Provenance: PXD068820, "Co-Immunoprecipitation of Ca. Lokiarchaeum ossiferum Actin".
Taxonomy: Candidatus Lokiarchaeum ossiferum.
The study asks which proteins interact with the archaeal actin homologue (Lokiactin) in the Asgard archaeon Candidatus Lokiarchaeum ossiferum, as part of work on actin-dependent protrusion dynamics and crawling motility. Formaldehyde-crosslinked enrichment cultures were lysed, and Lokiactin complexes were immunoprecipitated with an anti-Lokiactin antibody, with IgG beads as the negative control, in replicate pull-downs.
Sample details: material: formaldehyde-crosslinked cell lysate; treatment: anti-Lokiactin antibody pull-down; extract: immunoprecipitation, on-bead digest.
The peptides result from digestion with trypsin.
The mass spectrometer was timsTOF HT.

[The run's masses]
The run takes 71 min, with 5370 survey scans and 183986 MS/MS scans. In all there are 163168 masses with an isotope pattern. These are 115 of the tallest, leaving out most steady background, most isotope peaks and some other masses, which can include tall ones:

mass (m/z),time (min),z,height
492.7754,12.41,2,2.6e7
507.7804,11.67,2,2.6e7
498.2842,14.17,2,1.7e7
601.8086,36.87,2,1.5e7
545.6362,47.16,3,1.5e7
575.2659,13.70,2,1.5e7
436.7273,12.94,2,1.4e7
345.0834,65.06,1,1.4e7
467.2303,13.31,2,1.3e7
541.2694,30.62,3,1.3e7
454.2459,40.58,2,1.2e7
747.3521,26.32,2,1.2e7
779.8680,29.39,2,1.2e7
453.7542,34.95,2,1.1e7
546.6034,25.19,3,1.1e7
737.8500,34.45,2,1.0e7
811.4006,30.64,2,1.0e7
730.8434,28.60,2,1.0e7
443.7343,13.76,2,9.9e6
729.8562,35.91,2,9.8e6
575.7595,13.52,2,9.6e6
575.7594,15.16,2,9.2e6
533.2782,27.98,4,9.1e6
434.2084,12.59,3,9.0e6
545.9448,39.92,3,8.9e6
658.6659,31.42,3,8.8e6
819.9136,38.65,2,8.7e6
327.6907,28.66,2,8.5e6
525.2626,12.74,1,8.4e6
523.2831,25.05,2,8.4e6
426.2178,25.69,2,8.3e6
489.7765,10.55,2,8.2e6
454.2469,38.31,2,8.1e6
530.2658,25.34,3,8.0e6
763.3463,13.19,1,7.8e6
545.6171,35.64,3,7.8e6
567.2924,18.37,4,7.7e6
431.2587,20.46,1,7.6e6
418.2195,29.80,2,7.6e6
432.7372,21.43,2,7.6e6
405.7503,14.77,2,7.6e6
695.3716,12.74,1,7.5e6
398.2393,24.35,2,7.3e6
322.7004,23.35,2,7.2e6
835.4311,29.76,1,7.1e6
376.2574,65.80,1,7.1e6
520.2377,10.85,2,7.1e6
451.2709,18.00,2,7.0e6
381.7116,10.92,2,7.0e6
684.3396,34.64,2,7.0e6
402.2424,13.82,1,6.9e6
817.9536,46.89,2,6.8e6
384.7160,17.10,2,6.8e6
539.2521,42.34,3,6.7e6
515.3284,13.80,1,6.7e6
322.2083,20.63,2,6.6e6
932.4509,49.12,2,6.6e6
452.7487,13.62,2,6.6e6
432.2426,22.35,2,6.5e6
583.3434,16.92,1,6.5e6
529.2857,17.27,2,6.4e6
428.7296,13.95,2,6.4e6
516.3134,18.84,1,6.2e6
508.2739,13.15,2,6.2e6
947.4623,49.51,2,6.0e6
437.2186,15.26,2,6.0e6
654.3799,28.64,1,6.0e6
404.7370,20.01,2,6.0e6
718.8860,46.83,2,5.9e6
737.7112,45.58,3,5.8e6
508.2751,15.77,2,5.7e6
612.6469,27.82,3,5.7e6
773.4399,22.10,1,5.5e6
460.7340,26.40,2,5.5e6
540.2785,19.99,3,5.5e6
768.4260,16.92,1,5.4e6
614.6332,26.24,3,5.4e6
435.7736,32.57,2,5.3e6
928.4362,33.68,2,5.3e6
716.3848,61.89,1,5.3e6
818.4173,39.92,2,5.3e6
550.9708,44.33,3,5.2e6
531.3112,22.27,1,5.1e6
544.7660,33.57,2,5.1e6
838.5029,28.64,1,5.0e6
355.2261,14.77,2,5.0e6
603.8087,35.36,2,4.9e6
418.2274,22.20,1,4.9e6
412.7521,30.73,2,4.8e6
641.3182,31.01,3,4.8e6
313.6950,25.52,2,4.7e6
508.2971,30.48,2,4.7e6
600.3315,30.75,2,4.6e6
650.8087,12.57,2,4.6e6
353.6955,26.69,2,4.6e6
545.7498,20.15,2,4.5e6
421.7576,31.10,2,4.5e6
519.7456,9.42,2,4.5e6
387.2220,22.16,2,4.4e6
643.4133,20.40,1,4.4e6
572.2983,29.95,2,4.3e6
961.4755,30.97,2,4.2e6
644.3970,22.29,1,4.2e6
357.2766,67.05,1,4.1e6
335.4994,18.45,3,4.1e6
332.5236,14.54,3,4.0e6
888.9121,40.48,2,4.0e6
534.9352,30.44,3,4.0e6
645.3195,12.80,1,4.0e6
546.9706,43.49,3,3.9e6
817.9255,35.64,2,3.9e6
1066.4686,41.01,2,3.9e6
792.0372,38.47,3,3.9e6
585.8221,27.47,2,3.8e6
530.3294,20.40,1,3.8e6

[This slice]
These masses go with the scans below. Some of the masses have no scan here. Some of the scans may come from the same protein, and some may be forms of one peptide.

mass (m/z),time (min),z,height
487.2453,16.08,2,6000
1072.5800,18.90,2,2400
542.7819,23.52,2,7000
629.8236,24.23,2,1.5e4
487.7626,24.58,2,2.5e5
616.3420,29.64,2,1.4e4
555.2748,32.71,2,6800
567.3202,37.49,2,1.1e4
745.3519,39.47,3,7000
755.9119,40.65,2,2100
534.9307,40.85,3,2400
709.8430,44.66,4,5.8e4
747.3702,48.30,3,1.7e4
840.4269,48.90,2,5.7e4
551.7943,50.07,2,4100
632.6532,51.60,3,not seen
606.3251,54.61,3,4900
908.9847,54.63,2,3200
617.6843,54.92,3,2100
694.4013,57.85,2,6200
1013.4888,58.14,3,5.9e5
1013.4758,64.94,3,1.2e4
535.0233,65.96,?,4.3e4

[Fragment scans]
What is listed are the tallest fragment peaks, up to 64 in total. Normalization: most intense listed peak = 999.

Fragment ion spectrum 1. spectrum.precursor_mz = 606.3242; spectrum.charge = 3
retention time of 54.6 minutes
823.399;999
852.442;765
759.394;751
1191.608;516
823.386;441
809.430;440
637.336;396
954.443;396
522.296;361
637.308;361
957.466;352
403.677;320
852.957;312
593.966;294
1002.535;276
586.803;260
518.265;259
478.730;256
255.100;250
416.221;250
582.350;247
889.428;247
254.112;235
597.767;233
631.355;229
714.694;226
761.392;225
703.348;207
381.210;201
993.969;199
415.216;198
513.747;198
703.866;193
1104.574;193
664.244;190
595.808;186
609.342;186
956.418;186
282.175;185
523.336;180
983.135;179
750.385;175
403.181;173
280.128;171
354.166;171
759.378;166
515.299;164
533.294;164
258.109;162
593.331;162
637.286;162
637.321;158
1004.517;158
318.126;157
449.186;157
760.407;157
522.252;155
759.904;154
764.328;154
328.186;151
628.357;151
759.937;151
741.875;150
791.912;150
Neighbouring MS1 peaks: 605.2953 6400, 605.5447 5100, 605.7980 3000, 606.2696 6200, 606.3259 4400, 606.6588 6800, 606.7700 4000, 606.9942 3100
Candidates:
1. ISVIDVSTLEEIHSFK 99%
Peak labels: 328.19 (int. VID) | 381.21 (y3) | 403.18 (int. DVST) | 415.22 (int. SVID) | 518.27 (y4) | 586.80 (y10-H2O²⁺) | 595.81 (y10²⁺) | 631.36 (y5) | 750.39 (y13-H2O²⁺) | 759.39 (y13²⁺) | 760.41 (y6) | 852.44 (y15²⁺) | 889.43 (y7) | 1002.54 (y8)

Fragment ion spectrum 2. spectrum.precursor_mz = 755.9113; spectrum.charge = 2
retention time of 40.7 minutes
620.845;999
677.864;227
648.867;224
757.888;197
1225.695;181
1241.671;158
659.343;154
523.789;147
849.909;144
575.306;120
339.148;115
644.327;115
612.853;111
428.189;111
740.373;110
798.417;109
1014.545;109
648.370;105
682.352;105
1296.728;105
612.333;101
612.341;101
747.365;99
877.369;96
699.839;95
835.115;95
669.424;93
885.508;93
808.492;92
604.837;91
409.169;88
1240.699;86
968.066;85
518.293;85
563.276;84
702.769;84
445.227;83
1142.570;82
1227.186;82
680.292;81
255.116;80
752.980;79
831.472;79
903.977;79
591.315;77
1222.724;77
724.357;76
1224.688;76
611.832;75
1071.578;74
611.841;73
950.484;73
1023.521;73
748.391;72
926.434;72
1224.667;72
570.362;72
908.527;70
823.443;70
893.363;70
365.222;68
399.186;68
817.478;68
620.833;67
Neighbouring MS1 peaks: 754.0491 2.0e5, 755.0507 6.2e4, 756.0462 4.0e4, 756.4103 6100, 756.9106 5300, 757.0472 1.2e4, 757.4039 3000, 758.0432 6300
Candidates:
1. SQAPLEESVVNPIK 90%
Peak labels: 570.36 (y5) | 612.85 (y11²⁺) | 648.37 (y12²⁺) | 669.42 (y6) | 885.51 (y8) | 1014.55 (y9) | 1224.69 (y11)

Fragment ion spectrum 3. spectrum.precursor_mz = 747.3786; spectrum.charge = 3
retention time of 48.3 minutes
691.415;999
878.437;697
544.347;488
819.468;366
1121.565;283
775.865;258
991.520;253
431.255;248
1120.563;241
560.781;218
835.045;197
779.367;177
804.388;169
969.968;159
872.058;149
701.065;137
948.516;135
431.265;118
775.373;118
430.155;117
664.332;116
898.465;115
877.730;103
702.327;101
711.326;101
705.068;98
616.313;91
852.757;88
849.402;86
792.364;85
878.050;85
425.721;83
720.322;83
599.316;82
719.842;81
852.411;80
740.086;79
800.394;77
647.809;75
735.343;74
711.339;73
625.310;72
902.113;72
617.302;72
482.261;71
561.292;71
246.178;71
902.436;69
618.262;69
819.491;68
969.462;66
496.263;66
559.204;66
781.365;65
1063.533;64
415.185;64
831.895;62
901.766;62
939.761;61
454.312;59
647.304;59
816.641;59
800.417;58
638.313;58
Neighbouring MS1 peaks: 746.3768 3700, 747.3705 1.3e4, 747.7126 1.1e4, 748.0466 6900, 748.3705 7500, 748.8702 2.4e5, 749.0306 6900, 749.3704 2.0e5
Candidates: unidentified

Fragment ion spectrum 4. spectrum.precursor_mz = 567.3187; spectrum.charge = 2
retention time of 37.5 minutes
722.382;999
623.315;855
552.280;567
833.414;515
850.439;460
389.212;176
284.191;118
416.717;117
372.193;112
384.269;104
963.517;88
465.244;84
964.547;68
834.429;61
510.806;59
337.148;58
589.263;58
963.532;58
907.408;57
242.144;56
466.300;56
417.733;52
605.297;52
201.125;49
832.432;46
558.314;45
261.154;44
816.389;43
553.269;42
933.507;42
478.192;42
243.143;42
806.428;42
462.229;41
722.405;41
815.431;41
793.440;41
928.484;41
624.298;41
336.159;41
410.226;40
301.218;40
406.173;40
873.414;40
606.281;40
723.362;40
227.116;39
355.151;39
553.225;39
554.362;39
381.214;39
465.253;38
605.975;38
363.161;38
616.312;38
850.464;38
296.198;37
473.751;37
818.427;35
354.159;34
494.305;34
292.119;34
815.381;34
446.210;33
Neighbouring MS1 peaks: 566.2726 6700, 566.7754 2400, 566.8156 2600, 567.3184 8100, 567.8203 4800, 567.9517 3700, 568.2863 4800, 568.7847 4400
Candidates:
1. GLLQVAYQNK 99%
Peak labels: 243.14 (y2-H2O) | 261.15 (y2) | 372.19 (y3-NH3) | 389.21 (y3) | 406.17 (int. YQN) | 473.75 (y8-NH3²⁺) | 494.31 (b5-NH3) | 552.28 (y4) | 558.31 (prec-H2O²⁺) | 606.28 (y5-NH3) | 623.32 (y5) | 722.38 (y6) | 833.41 (y7-NH3) | 850.44 (y7) | 963.53 (y8)

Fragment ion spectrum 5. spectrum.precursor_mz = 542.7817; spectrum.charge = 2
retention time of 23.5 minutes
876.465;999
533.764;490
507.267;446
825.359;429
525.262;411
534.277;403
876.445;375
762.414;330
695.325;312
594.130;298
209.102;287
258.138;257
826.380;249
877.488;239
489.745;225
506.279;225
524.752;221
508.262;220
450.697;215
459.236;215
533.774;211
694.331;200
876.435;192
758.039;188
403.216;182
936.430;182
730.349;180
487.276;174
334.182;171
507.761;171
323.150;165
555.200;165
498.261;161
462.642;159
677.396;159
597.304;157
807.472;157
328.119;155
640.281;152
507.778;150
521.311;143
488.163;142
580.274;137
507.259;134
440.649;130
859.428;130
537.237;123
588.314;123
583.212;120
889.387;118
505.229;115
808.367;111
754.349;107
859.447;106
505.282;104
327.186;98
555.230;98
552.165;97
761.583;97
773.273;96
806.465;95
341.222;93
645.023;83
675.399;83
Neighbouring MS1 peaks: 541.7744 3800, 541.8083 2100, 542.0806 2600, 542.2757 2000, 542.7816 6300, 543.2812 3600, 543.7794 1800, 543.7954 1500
Candidates:
1. AHNSGINMIK 99%
Peak labels: 209.10 (b2) | 323.15 (b3) | 498.26 (y9-H2O²⁺) | 505.28 (y4) | 507.27 (y9²⁺) | 533.77 (prec-H2O²⁺) | 534.28 (prec-NH3²⁺) | 580.27 (b6) | 675.40 (y6) | 694.33 (b7) | 762.41 (y7) | 825.36 (b8) | 859.43 (y8-NH3) | 876.47 (y8)

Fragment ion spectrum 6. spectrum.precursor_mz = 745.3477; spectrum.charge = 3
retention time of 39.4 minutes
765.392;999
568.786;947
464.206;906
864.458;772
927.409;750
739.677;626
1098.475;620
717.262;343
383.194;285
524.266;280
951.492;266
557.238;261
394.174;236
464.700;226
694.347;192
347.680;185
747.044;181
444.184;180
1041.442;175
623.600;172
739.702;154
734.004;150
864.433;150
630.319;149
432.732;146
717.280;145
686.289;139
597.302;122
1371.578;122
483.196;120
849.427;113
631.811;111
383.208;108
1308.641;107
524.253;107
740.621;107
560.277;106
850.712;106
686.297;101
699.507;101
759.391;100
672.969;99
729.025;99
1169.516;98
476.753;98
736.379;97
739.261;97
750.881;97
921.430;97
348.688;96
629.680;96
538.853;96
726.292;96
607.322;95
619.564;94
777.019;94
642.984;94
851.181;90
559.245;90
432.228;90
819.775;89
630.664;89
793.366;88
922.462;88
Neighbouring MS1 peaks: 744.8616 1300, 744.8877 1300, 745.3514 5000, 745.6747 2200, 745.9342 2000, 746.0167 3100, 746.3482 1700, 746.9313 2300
Candidates:
1. HLESINAVSNAGNPLC(+57.02)YC(+57.02)SK 99%
Peak labels: 347.68 (b6²⁺) | 383.19 (b7²⁺) | 394.17 (y3) | 432.73 (b8²⁺) | 464.21 (y7²⁺) | 524.27 (b10-H2O²⁺) | 557.24 (y4) | 560.28 (b11-NH3²⁺) | 568.79 (b11²⁺) | 597.30 (b12²⁺) | 694.35 (b6) | 717.26 (y5) | 739.68 (prec-NH3³⁺) | 750.88 (b15-NH3²⁺) | 759.39 (b15²⁺) | 765.39 (b7) | 864.46 (b8) | 927.41 (y7) | 951.49 (b9) | 1041.44 (y8) | 1098.48 (y9) | 1169.52 (y10)

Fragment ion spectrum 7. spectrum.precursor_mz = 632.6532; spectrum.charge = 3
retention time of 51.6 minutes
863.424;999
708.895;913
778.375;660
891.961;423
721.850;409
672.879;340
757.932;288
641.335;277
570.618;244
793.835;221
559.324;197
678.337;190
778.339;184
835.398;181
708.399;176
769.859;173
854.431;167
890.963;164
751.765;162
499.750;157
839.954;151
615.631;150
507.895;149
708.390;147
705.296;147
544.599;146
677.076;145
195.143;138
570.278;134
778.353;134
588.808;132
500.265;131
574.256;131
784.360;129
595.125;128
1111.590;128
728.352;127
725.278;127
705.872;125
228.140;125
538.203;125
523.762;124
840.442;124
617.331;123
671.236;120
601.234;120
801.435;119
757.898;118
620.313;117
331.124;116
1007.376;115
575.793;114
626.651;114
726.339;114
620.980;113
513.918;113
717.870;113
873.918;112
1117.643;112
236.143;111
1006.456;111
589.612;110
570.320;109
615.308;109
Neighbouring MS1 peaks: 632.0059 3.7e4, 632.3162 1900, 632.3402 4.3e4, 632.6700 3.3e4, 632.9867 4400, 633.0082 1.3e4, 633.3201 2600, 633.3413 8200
Candidates:
1. GIGINSDQLDEILHESR 90%
Peak labels: 331.12 (int. SDQ) | 499.75 (y8²⁺) | 620.31 (y10²⁺) | 626.65 (prec-H2O³⁺) | 641.34 (y5) | 769.86 (y13-NH3²⁺) | 778.38 (y13²⁺) | 854.43 (y15-H2O²⁺) | 863.42 (y15²⁺) | 1111.59 (y9)

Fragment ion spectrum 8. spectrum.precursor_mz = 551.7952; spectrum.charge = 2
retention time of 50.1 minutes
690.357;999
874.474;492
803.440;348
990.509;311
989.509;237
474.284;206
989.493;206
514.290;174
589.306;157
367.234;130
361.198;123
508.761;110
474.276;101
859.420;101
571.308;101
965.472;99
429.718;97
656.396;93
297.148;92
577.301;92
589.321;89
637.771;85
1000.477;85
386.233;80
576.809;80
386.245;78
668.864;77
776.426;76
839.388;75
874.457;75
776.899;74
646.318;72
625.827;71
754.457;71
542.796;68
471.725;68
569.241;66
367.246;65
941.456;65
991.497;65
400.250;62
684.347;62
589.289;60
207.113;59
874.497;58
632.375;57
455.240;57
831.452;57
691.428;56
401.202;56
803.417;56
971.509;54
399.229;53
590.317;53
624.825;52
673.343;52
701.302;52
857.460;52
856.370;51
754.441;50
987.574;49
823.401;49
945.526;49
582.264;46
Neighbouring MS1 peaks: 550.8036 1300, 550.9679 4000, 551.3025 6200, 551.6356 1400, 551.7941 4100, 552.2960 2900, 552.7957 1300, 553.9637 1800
Candidates:
1. IDAITDIWR 99%
Peak labels: 361.20 (y2) | 401.20 (int. DAIT) | 474.28 (y3) | 514.29 (b5) | 542.80 (prec-H2O²⁺) | 571.31 (y4-H2O) | 589.31 (y4) | 673.34 (y5-NH3) | 690.36 (y5) | 803.44 (y6) | 857.46 (y7-NH3) | 874.47 (y7) | 971.51 (y8-H2O) | 989.51 (y8)

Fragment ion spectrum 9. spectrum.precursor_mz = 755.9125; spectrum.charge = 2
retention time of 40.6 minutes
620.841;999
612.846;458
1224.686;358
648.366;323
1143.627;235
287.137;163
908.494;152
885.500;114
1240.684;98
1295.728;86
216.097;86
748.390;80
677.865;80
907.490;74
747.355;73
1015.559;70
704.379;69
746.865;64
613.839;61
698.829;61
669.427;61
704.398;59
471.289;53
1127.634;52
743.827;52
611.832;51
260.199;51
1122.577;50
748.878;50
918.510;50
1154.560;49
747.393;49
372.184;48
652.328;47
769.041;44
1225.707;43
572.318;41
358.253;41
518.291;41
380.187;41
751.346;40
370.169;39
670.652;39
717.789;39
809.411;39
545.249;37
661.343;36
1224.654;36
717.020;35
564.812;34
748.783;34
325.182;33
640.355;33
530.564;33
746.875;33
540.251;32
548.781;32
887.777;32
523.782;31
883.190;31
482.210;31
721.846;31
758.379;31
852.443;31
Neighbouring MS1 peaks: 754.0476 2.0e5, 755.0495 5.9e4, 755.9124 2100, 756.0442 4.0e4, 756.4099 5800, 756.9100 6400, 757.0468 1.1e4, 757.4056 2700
Same precursor as scan 2 and at about the same time. Shared peaks include that scan's y6, y8, y11, y11²⁺ and y12²⁺.
Candidates:
1. SQAPLEESVVNPIK 99%
Peak labels: 216.10 (b2) | 260.20 (y2) | 287.14 (b3) | 471.29 (y4) | 612.85 (y11²⁺) | 648.37 (y12²⁺) | 669.43 (y6) | 747.39 (prec-NH3²⁺) | 885.50 (y8) | 1127.63 (y10) | 1154.56 (b11) | 1224.69 (y11) | 1295.73 (y12)

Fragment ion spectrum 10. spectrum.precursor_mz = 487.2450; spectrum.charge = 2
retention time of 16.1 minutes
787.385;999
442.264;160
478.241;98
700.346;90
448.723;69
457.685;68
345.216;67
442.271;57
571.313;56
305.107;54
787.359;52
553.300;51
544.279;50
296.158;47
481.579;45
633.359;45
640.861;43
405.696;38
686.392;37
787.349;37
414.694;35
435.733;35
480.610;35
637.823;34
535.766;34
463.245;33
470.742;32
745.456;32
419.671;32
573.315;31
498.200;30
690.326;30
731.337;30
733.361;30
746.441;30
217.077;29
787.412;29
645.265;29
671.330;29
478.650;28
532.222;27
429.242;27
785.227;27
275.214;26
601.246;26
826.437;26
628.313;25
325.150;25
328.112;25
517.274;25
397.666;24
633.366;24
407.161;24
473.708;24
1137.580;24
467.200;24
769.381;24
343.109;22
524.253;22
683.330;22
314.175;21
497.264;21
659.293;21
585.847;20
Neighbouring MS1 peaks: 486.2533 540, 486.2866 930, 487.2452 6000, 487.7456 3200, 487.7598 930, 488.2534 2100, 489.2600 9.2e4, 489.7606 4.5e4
Candidates:
1. SVSEEPPTK 99%
Peak labels: 296.16 (int. PPT) | 345.22 (y3) | 442.26 (y4) | 478.24 (prec-H2O²⁺) | 532.22 (b5) | 553.30 (y5-H2O) | 571.31 (y5) | 683.33 (y6-NH3) | 700.35 (y6) | 769.38 (y7-H2O) | 787.39 (y7)

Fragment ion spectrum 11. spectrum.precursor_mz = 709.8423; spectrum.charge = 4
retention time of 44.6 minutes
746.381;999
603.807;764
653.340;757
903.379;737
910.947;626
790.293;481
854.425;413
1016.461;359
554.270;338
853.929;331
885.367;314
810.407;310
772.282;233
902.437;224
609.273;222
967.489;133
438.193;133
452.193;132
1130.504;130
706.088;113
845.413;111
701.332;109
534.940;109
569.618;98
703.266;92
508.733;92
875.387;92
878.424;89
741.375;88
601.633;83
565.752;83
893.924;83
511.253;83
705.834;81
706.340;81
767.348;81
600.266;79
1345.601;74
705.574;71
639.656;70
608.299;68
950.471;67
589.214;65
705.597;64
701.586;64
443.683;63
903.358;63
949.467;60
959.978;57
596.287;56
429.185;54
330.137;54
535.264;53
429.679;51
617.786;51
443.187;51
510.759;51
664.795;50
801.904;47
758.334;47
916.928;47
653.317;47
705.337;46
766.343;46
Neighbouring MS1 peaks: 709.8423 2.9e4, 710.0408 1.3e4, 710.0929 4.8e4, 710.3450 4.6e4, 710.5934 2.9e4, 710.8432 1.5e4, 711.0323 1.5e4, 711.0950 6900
Candidates: unknown

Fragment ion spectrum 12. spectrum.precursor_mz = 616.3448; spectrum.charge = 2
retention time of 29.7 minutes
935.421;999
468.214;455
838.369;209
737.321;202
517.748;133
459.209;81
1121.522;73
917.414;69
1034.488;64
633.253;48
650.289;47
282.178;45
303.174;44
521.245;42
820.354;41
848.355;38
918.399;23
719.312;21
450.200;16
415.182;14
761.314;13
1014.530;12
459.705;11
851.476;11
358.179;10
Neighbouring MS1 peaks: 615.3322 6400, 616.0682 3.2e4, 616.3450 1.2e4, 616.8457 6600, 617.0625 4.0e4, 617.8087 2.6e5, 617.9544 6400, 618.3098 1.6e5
Candidates:
1. RAPAEAIAAYAK 60%
Peak labels: 851.48 (b9) | 1014.53 (b10)

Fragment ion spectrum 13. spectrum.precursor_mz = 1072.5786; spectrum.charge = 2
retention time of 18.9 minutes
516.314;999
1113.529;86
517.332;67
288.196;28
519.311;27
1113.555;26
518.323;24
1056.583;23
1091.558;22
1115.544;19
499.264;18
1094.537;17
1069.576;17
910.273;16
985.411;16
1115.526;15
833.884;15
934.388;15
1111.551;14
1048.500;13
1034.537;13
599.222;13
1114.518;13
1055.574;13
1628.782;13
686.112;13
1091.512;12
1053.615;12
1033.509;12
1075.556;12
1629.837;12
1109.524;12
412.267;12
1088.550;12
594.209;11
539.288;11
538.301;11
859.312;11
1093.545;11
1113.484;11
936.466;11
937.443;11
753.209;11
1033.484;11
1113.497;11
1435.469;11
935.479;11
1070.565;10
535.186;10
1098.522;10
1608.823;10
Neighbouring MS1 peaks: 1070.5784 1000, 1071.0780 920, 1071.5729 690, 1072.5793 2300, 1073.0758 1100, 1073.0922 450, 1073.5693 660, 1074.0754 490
Candidates: none found

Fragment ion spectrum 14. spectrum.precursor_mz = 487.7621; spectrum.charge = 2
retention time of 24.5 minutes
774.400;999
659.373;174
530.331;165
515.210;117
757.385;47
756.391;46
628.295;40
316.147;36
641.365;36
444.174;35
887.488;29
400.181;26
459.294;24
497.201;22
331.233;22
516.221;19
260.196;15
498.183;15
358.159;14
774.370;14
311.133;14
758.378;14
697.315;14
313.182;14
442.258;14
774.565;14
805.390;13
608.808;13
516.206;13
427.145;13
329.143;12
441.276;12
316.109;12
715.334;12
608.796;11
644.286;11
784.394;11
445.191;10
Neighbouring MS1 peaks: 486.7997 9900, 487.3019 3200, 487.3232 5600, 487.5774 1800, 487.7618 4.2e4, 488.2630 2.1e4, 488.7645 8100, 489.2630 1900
Candidates:
1. DLSEAQLAK 98%
Peak labels: 311.13 (int. EAQ-H2O) | 316.15 (b3) | 329.14 (int. EAQ) | 331.23 (y3) | 442.26 (y4-NH3) | 445.19 (b4) | 459.29 (y4) | 516.22 (b5) | 530.33 (y5) | 641.37 (y6-H2O) | 644.29 (b6) | 659.37 (y6) | 757.39 (b7)

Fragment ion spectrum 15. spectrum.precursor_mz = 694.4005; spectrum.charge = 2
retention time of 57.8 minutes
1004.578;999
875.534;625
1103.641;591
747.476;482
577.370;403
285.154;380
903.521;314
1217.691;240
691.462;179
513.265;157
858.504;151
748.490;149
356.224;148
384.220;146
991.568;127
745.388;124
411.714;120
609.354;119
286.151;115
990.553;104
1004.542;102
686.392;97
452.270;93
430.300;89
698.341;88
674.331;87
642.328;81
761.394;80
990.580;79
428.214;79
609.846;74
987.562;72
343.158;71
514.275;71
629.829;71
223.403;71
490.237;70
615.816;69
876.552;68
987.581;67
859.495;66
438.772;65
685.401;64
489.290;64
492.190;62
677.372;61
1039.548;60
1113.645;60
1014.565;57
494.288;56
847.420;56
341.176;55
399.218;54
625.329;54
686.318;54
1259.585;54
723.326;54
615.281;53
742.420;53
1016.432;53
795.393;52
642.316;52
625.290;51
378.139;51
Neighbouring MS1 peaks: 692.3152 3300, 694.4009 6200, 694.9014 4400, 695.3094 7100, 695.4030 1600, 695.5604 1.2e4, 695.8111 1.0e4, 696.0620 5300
Candidates:
1. GNILSPANILFTK 90%
Peak labels: 285.15 (b3) | 452.27 (y8²⁺) | 903.52 (y8) | 990.55 (y9) | 1103.64 (y10)

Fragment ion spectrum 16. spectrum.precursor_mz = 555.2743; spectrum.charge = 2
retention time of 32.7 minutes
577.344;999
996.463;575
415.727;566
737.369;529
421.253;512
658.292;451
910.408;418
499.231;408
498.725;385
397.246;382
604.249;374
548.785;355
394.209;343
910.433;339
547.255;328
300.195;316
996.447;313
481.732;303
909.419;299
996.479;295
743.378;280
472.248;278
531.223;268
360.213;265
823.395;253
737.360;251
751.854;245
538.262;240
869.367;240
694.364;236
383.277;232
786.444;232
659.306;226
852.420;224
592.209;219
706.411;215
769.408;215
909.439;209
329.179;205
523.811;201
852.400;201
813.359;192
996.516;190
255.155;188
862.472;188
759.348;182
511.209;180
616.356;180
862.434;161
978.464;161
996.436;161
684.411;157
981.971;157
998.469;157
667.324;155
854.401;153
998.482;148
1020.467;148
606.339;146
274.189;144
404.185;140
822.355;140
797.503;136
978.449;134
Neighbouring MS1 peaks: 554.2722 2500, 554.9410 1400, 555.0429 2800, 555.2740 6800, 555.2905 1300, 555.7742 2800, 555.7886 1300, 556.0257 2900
Candidates:
1. LSGDC(+57.02)GVFVR 99%
Peak labels: 274.19 (y2) | 421.25 (y3) | 498.73 (y9²⁺) | 499.23 (y9²⁺+i) | 577.34 (y5) | 737.37 (y6) | 852.40 (y7) | 909.42 (y8) | 978.45 (y9-H2O) | 996.46 (y9)

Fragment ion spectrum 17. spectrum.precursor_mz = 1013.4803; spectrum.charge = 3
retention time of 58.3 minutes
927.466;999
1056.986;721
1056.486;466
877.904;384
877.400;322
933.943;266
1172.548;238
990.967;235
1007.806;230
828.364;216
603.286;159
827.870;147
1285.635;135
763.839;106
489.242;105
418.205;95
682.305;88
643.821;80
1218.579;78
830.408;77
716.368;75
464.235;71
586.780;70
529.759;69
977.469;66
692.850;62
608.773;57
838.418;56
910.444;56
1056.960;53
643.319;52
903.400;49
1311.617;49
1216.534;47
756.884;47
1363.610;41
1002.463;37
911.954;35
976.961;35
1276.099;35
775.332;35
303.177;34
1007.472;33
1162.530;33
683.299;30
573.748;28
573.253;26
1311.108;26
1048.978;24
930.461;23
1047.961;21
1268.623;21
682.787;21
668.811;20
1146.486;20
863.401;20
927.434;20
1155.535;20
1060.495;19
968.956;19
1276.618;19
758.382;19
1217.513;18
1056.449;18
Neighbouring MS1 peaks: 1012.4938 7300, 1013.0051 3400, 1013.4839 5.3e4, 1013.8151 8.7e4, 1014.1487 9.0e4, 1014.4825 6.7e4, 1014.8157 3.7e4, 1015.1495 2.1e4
Candidates: no reliable match

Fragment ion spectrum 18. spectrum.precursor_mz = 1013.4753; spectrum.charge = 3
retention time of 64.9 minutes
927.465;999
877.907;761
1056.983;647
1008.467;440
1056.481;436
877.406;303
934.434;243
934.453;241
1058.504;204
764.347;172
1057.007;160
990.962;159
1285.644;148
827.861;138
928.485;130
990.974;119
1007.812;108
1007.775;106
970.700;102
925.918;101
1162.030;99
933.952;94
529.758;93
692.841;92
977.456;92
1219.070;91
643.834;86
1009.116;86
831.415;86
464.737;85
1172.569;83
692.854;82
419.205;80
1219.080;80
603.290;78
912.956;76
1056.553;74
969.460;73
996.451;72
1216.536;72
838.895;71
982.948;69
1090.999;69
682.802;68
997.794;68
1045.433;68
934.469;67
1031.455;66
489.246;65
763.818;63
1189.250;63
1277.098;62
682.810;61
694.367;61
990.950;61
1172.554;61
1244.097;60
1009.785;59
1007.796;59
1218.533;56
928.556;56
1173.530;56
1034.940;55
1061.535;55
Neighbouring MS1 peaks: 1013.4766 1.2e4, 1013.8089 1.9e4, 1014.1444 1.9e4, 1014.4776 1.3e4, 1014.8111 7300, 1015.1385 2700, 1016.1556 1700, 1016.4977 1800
Candidates: no confident match

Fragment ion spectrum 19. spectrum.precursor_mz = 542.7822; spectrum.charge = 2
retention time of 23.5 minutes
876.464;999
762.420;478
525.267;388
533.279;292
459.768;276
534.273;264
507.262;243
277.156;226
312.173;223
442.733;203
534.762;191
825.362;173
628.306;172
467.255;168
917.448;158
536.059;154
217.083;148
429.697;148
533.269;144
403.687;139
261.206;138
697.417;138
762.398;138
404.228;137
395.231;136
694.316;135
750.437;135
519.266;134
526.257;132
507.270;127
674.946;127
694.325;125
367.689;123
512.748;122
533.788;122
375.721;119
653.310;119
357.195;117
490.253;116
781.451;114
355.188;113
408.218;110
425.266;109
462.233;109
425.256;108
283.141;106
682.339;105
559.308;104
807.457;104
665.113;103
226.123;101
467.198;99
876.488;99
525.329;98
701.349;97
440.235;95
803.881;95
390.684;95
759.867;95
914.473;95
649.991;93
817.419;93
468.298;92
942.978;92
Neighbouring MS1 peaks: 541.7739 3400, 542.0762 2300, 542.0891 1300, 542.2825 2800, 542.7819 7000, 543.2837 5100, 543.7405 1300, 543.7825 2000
Same precursor as scan 5 and at about the same time. Recurring here: scan 5's b7, b8, y7, y8 and y9²⁺.
Candidates:
1. AHNSGINMIK 99%
Peak labels: 467.20 (b5) | 507.26 (y9²⁺) | 534.27 (prec-NH3²⁺) | 694.33 (b7) | 762.42 (y7) | 825.36 (b8) | 876.46 (y8)

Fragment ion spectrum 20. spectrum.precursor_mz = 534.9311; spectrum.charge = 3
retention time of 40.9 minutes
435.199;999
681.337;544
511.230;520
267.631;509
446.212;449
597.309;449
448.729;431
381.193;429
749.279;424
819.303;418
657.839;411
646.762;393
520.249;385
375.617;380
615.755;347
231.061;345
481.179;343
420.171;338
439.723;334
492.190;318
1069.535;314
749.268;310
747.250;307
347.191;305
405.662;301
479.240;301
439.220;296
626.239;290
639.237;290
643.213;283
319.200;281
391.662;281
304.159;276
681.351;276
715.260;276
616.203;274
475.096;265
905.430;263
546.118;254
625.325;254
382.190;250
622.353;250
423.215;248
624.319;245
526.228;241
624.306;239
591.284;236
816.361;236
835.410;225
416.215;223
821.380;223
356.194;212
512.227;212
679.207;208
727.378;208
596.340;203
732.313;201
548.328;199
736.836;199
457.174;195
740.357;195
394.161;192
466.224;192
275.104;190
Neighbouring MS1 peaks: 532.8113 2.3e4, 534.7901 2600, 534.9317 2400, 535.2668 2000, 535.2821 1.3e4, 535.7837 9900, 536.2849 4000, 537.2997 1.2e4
Candidates:
1. IMHEIPNSFVMER 99%
Peak labels: 304.16 (y2) | 382.19 (b3) | 435.20 (y3) | 511.23 (b4) | 624.32 (b5) | 681.34 (y5) | 736.84 (y12-NH3²⁺) | 835.41 (b7)

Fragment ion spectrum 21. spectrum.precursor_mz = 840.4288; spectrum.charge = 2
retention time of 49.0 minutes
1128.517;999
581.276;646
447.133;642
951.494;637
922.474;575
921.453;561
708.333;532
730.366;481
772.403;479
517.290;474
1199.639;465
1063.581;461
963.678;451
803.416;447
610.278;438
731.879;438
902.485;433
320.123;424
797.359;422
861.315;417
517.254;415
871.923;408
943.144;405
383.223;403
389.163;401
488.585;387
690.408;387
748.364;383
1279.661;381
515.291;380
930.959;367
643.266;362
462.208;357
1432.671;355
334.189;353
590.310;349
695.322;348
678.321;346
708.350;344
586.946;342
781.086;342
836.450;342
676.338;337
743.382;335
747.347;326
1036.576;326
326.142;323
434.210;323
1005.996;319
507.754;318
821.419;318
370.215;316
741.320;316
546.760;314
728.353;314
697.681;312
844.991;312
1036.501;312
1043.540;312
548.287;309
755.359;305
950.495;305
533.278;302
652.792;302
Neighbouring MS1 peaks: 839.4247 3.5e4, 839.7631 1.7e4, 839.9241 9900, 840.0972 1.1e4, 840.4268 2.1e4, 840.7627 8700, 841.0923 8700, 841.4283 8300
Candidates:
1. EVTASEITSITFEPR 90%
Peak labels: 548.29 (y4) | 730.37 (b7) | 950.50 (y8) | 1063.58 (y9) | 1279.66 (b12)

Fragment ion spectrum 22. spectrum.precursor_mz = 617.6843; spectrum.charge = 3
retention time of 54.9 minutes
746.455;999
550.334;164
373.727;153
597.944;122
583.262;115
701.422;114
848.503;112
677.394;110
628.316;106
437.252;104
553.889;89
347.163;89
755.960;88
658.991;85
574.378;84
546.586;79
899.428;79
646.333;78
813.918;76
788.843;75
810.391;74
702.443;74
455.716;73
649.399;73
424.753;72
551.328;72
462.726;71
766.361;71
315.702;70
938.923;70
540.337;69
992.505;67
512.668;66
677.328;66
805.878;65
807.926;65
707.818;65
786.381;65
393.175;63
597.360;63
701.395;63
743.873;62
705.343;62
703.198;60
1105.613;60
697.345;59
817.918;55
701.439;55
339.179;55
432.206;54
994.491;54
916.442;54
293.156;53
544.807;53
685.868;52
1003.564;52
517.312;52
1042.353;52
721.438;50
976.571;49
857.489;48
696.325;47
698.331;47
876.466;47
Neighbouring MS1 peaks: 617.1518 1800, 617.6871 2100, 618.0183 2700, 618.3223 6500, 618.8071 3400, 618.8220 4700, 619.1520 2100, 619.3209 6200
Candidates:
1. KFIAIGAFQEPVLVYR 99%
Peak labels: 315.70 (b6²⁺) | 373.73 (y6²⁺) | 424.75 (b8²⁺) | 437.25 (y3) | 550.33 (y4) | 649.40 (y5) | 701.44 (b7) | 746.46 (y6) | 848.50 (b8) | 857.49 (y7-H2O) | 976.57 (b9) | 1003.56 (y8) | 1105.61 (b10)

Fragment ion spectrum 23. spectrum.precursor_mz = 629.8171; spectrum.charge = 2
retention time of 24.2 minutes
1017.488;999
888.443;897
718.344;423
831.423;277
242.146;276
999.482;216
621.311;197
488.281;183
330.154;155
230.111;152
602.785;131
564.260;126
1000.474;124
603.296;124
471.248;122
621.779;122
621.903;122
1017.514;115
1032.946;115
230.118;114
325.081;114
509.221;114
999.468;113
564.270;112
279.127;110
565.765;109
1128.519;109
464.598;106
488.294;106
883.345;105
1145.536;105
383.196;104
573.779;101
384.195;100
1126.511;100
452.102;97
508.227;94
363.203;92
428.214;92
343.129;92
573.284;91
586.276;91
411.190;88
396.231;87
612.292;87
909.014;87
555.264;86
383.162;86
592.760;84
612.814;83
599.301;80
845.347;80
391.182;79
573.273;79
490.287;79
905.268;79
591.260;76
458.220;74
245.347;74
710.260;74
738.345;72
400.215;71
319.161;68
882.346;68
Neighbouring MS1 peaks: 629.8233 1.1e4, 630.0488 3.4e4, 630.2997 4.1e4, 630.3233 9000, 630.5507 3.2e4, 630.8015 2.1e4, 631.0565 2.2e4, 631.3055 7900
Candidates:
1. IQEGLDDNQVK 99%
Peak labels: 242.15 (b2) | 411.19 (b4-NH3) | 428.21 (b4) | 471.25 (y4-NH3) | 488.28 (y4) | 564.27 (y10-H2O²⁺) | 573.27 (y10²⁺) | 573.78 (y10²⁺+i) | 586.28 (y5-NH3) | 621.31 (prec-NH3²⁺) | 718.34 (y6) | 831.42 (y7) | 888.44 (y8) | 999.47 (y9-H2O) | 1000.47 (y9-NH3) | 1017.49 (y9) | 1128.52 (y10-NH3) | 1145.54 (y10)

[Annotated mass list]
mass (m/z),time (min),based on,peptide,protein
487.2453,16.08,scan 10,SVSEEPPTK,SpoVT-AbrB domain-containing protein (A0ABY6HMW3)
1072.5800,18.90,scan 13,no label,-
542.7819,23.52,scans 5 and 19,AHNSGINMIK,WD40 repeat domain-containing protein (A0ABY6HK42)
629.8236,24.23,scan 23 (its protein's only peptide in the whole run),IQEGLDDNQVK,Histidine phosphatase family protein (A0ABY6HM31) (rests on one peptide)
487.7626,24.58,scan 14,DLSEAQLAK,L-2-hydroxyglutarate dehydrogenase (A0ABY6HZL7)
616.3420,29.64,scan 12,RAPAEAIAAYAK (uncertain),"Uncharacterized protein (A0ABY6HYV5), if the peptide is right"
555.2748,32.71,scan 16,LSGDC(+57.02)GVFVR,HTH-type transcriptional regulator (A0ABY6HP26)
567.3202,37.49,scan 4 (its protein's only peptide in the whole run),GLLQVAYQNK,Deoxyhypusine synthase (A0ABY6HQJ6) (rests on one peptide)
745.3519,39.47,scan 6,HLESINAVSNAGNPLC(+57.02)YC(+57.02)SK,Uncharacterized protein (A0ABY6HYV5)
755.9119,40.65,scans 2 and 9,SQAPLEESVVNPIK,SpoVT-AbrB domain-containing protein (A0ABY6HMW3)
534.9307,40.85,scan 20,IMHEIPNSFVMER,WD40 repeat domain-containing protein (A0ABY6HK42)
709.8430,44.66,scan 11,no label,-
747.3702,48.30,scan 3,no label,-
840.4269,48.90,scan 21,EVTASEITSITFEPR,WD40 repeat domain-containing protein (A0ABY6HK42)
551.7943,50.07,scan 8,IDAITDIWR,HTH-type transcriptional regulator (A0ABY6HP26)
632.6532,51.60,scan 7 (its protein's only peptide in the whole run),GIGINSDQLDEILHESR,Uncharacterized protein (A0ABY6HKS7) (rests on one peptide)
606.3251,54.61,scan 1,ISVIDVSTLEEIHSFK,WD40 repeat domain-containing protein (A0ABY6HK42)
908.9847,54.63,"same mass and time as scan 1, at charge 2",ISVIDVSTLEEIHSFK,WD40 repeat domain-containing protein (A0ABY6HK42)
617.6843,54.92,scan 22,KFIAIGAFQEPVLVYR,WD40 repeat domain-containing protein (A0ABY6HK42)
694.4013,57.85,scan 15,GNILSPANILFTK,WD40 repeat domain-containing protein (A0ABY6HK42)
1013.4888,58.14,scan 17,no label,-
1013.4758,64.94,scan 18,no label,-
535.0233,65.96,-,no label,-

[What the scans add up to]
- Scans 1, 5, 15, 19, 20, 21 and 22: 6 peptides of WD40 repeat domain-containing protein (NEF87_000171, A0ABY6HK42). These scans cover residues 11-25, 27-42, 85-97, 194-219 and 291-303 of its 323 residues.
- Scans 2, 9 and 10: 2 peptides of SpoVT-AbrB domain-containing protein (NEF87_000114, A0ABY6HMW3). These scans cover residues 13-21 and 272-285 of its 366 residues.
- Scans 8 and 16: 2 peptides of HTH-type transcriptional regulator (NEF87_001549, A0ABY6HP26). These scans cover residues 104-122 of its 161 residues.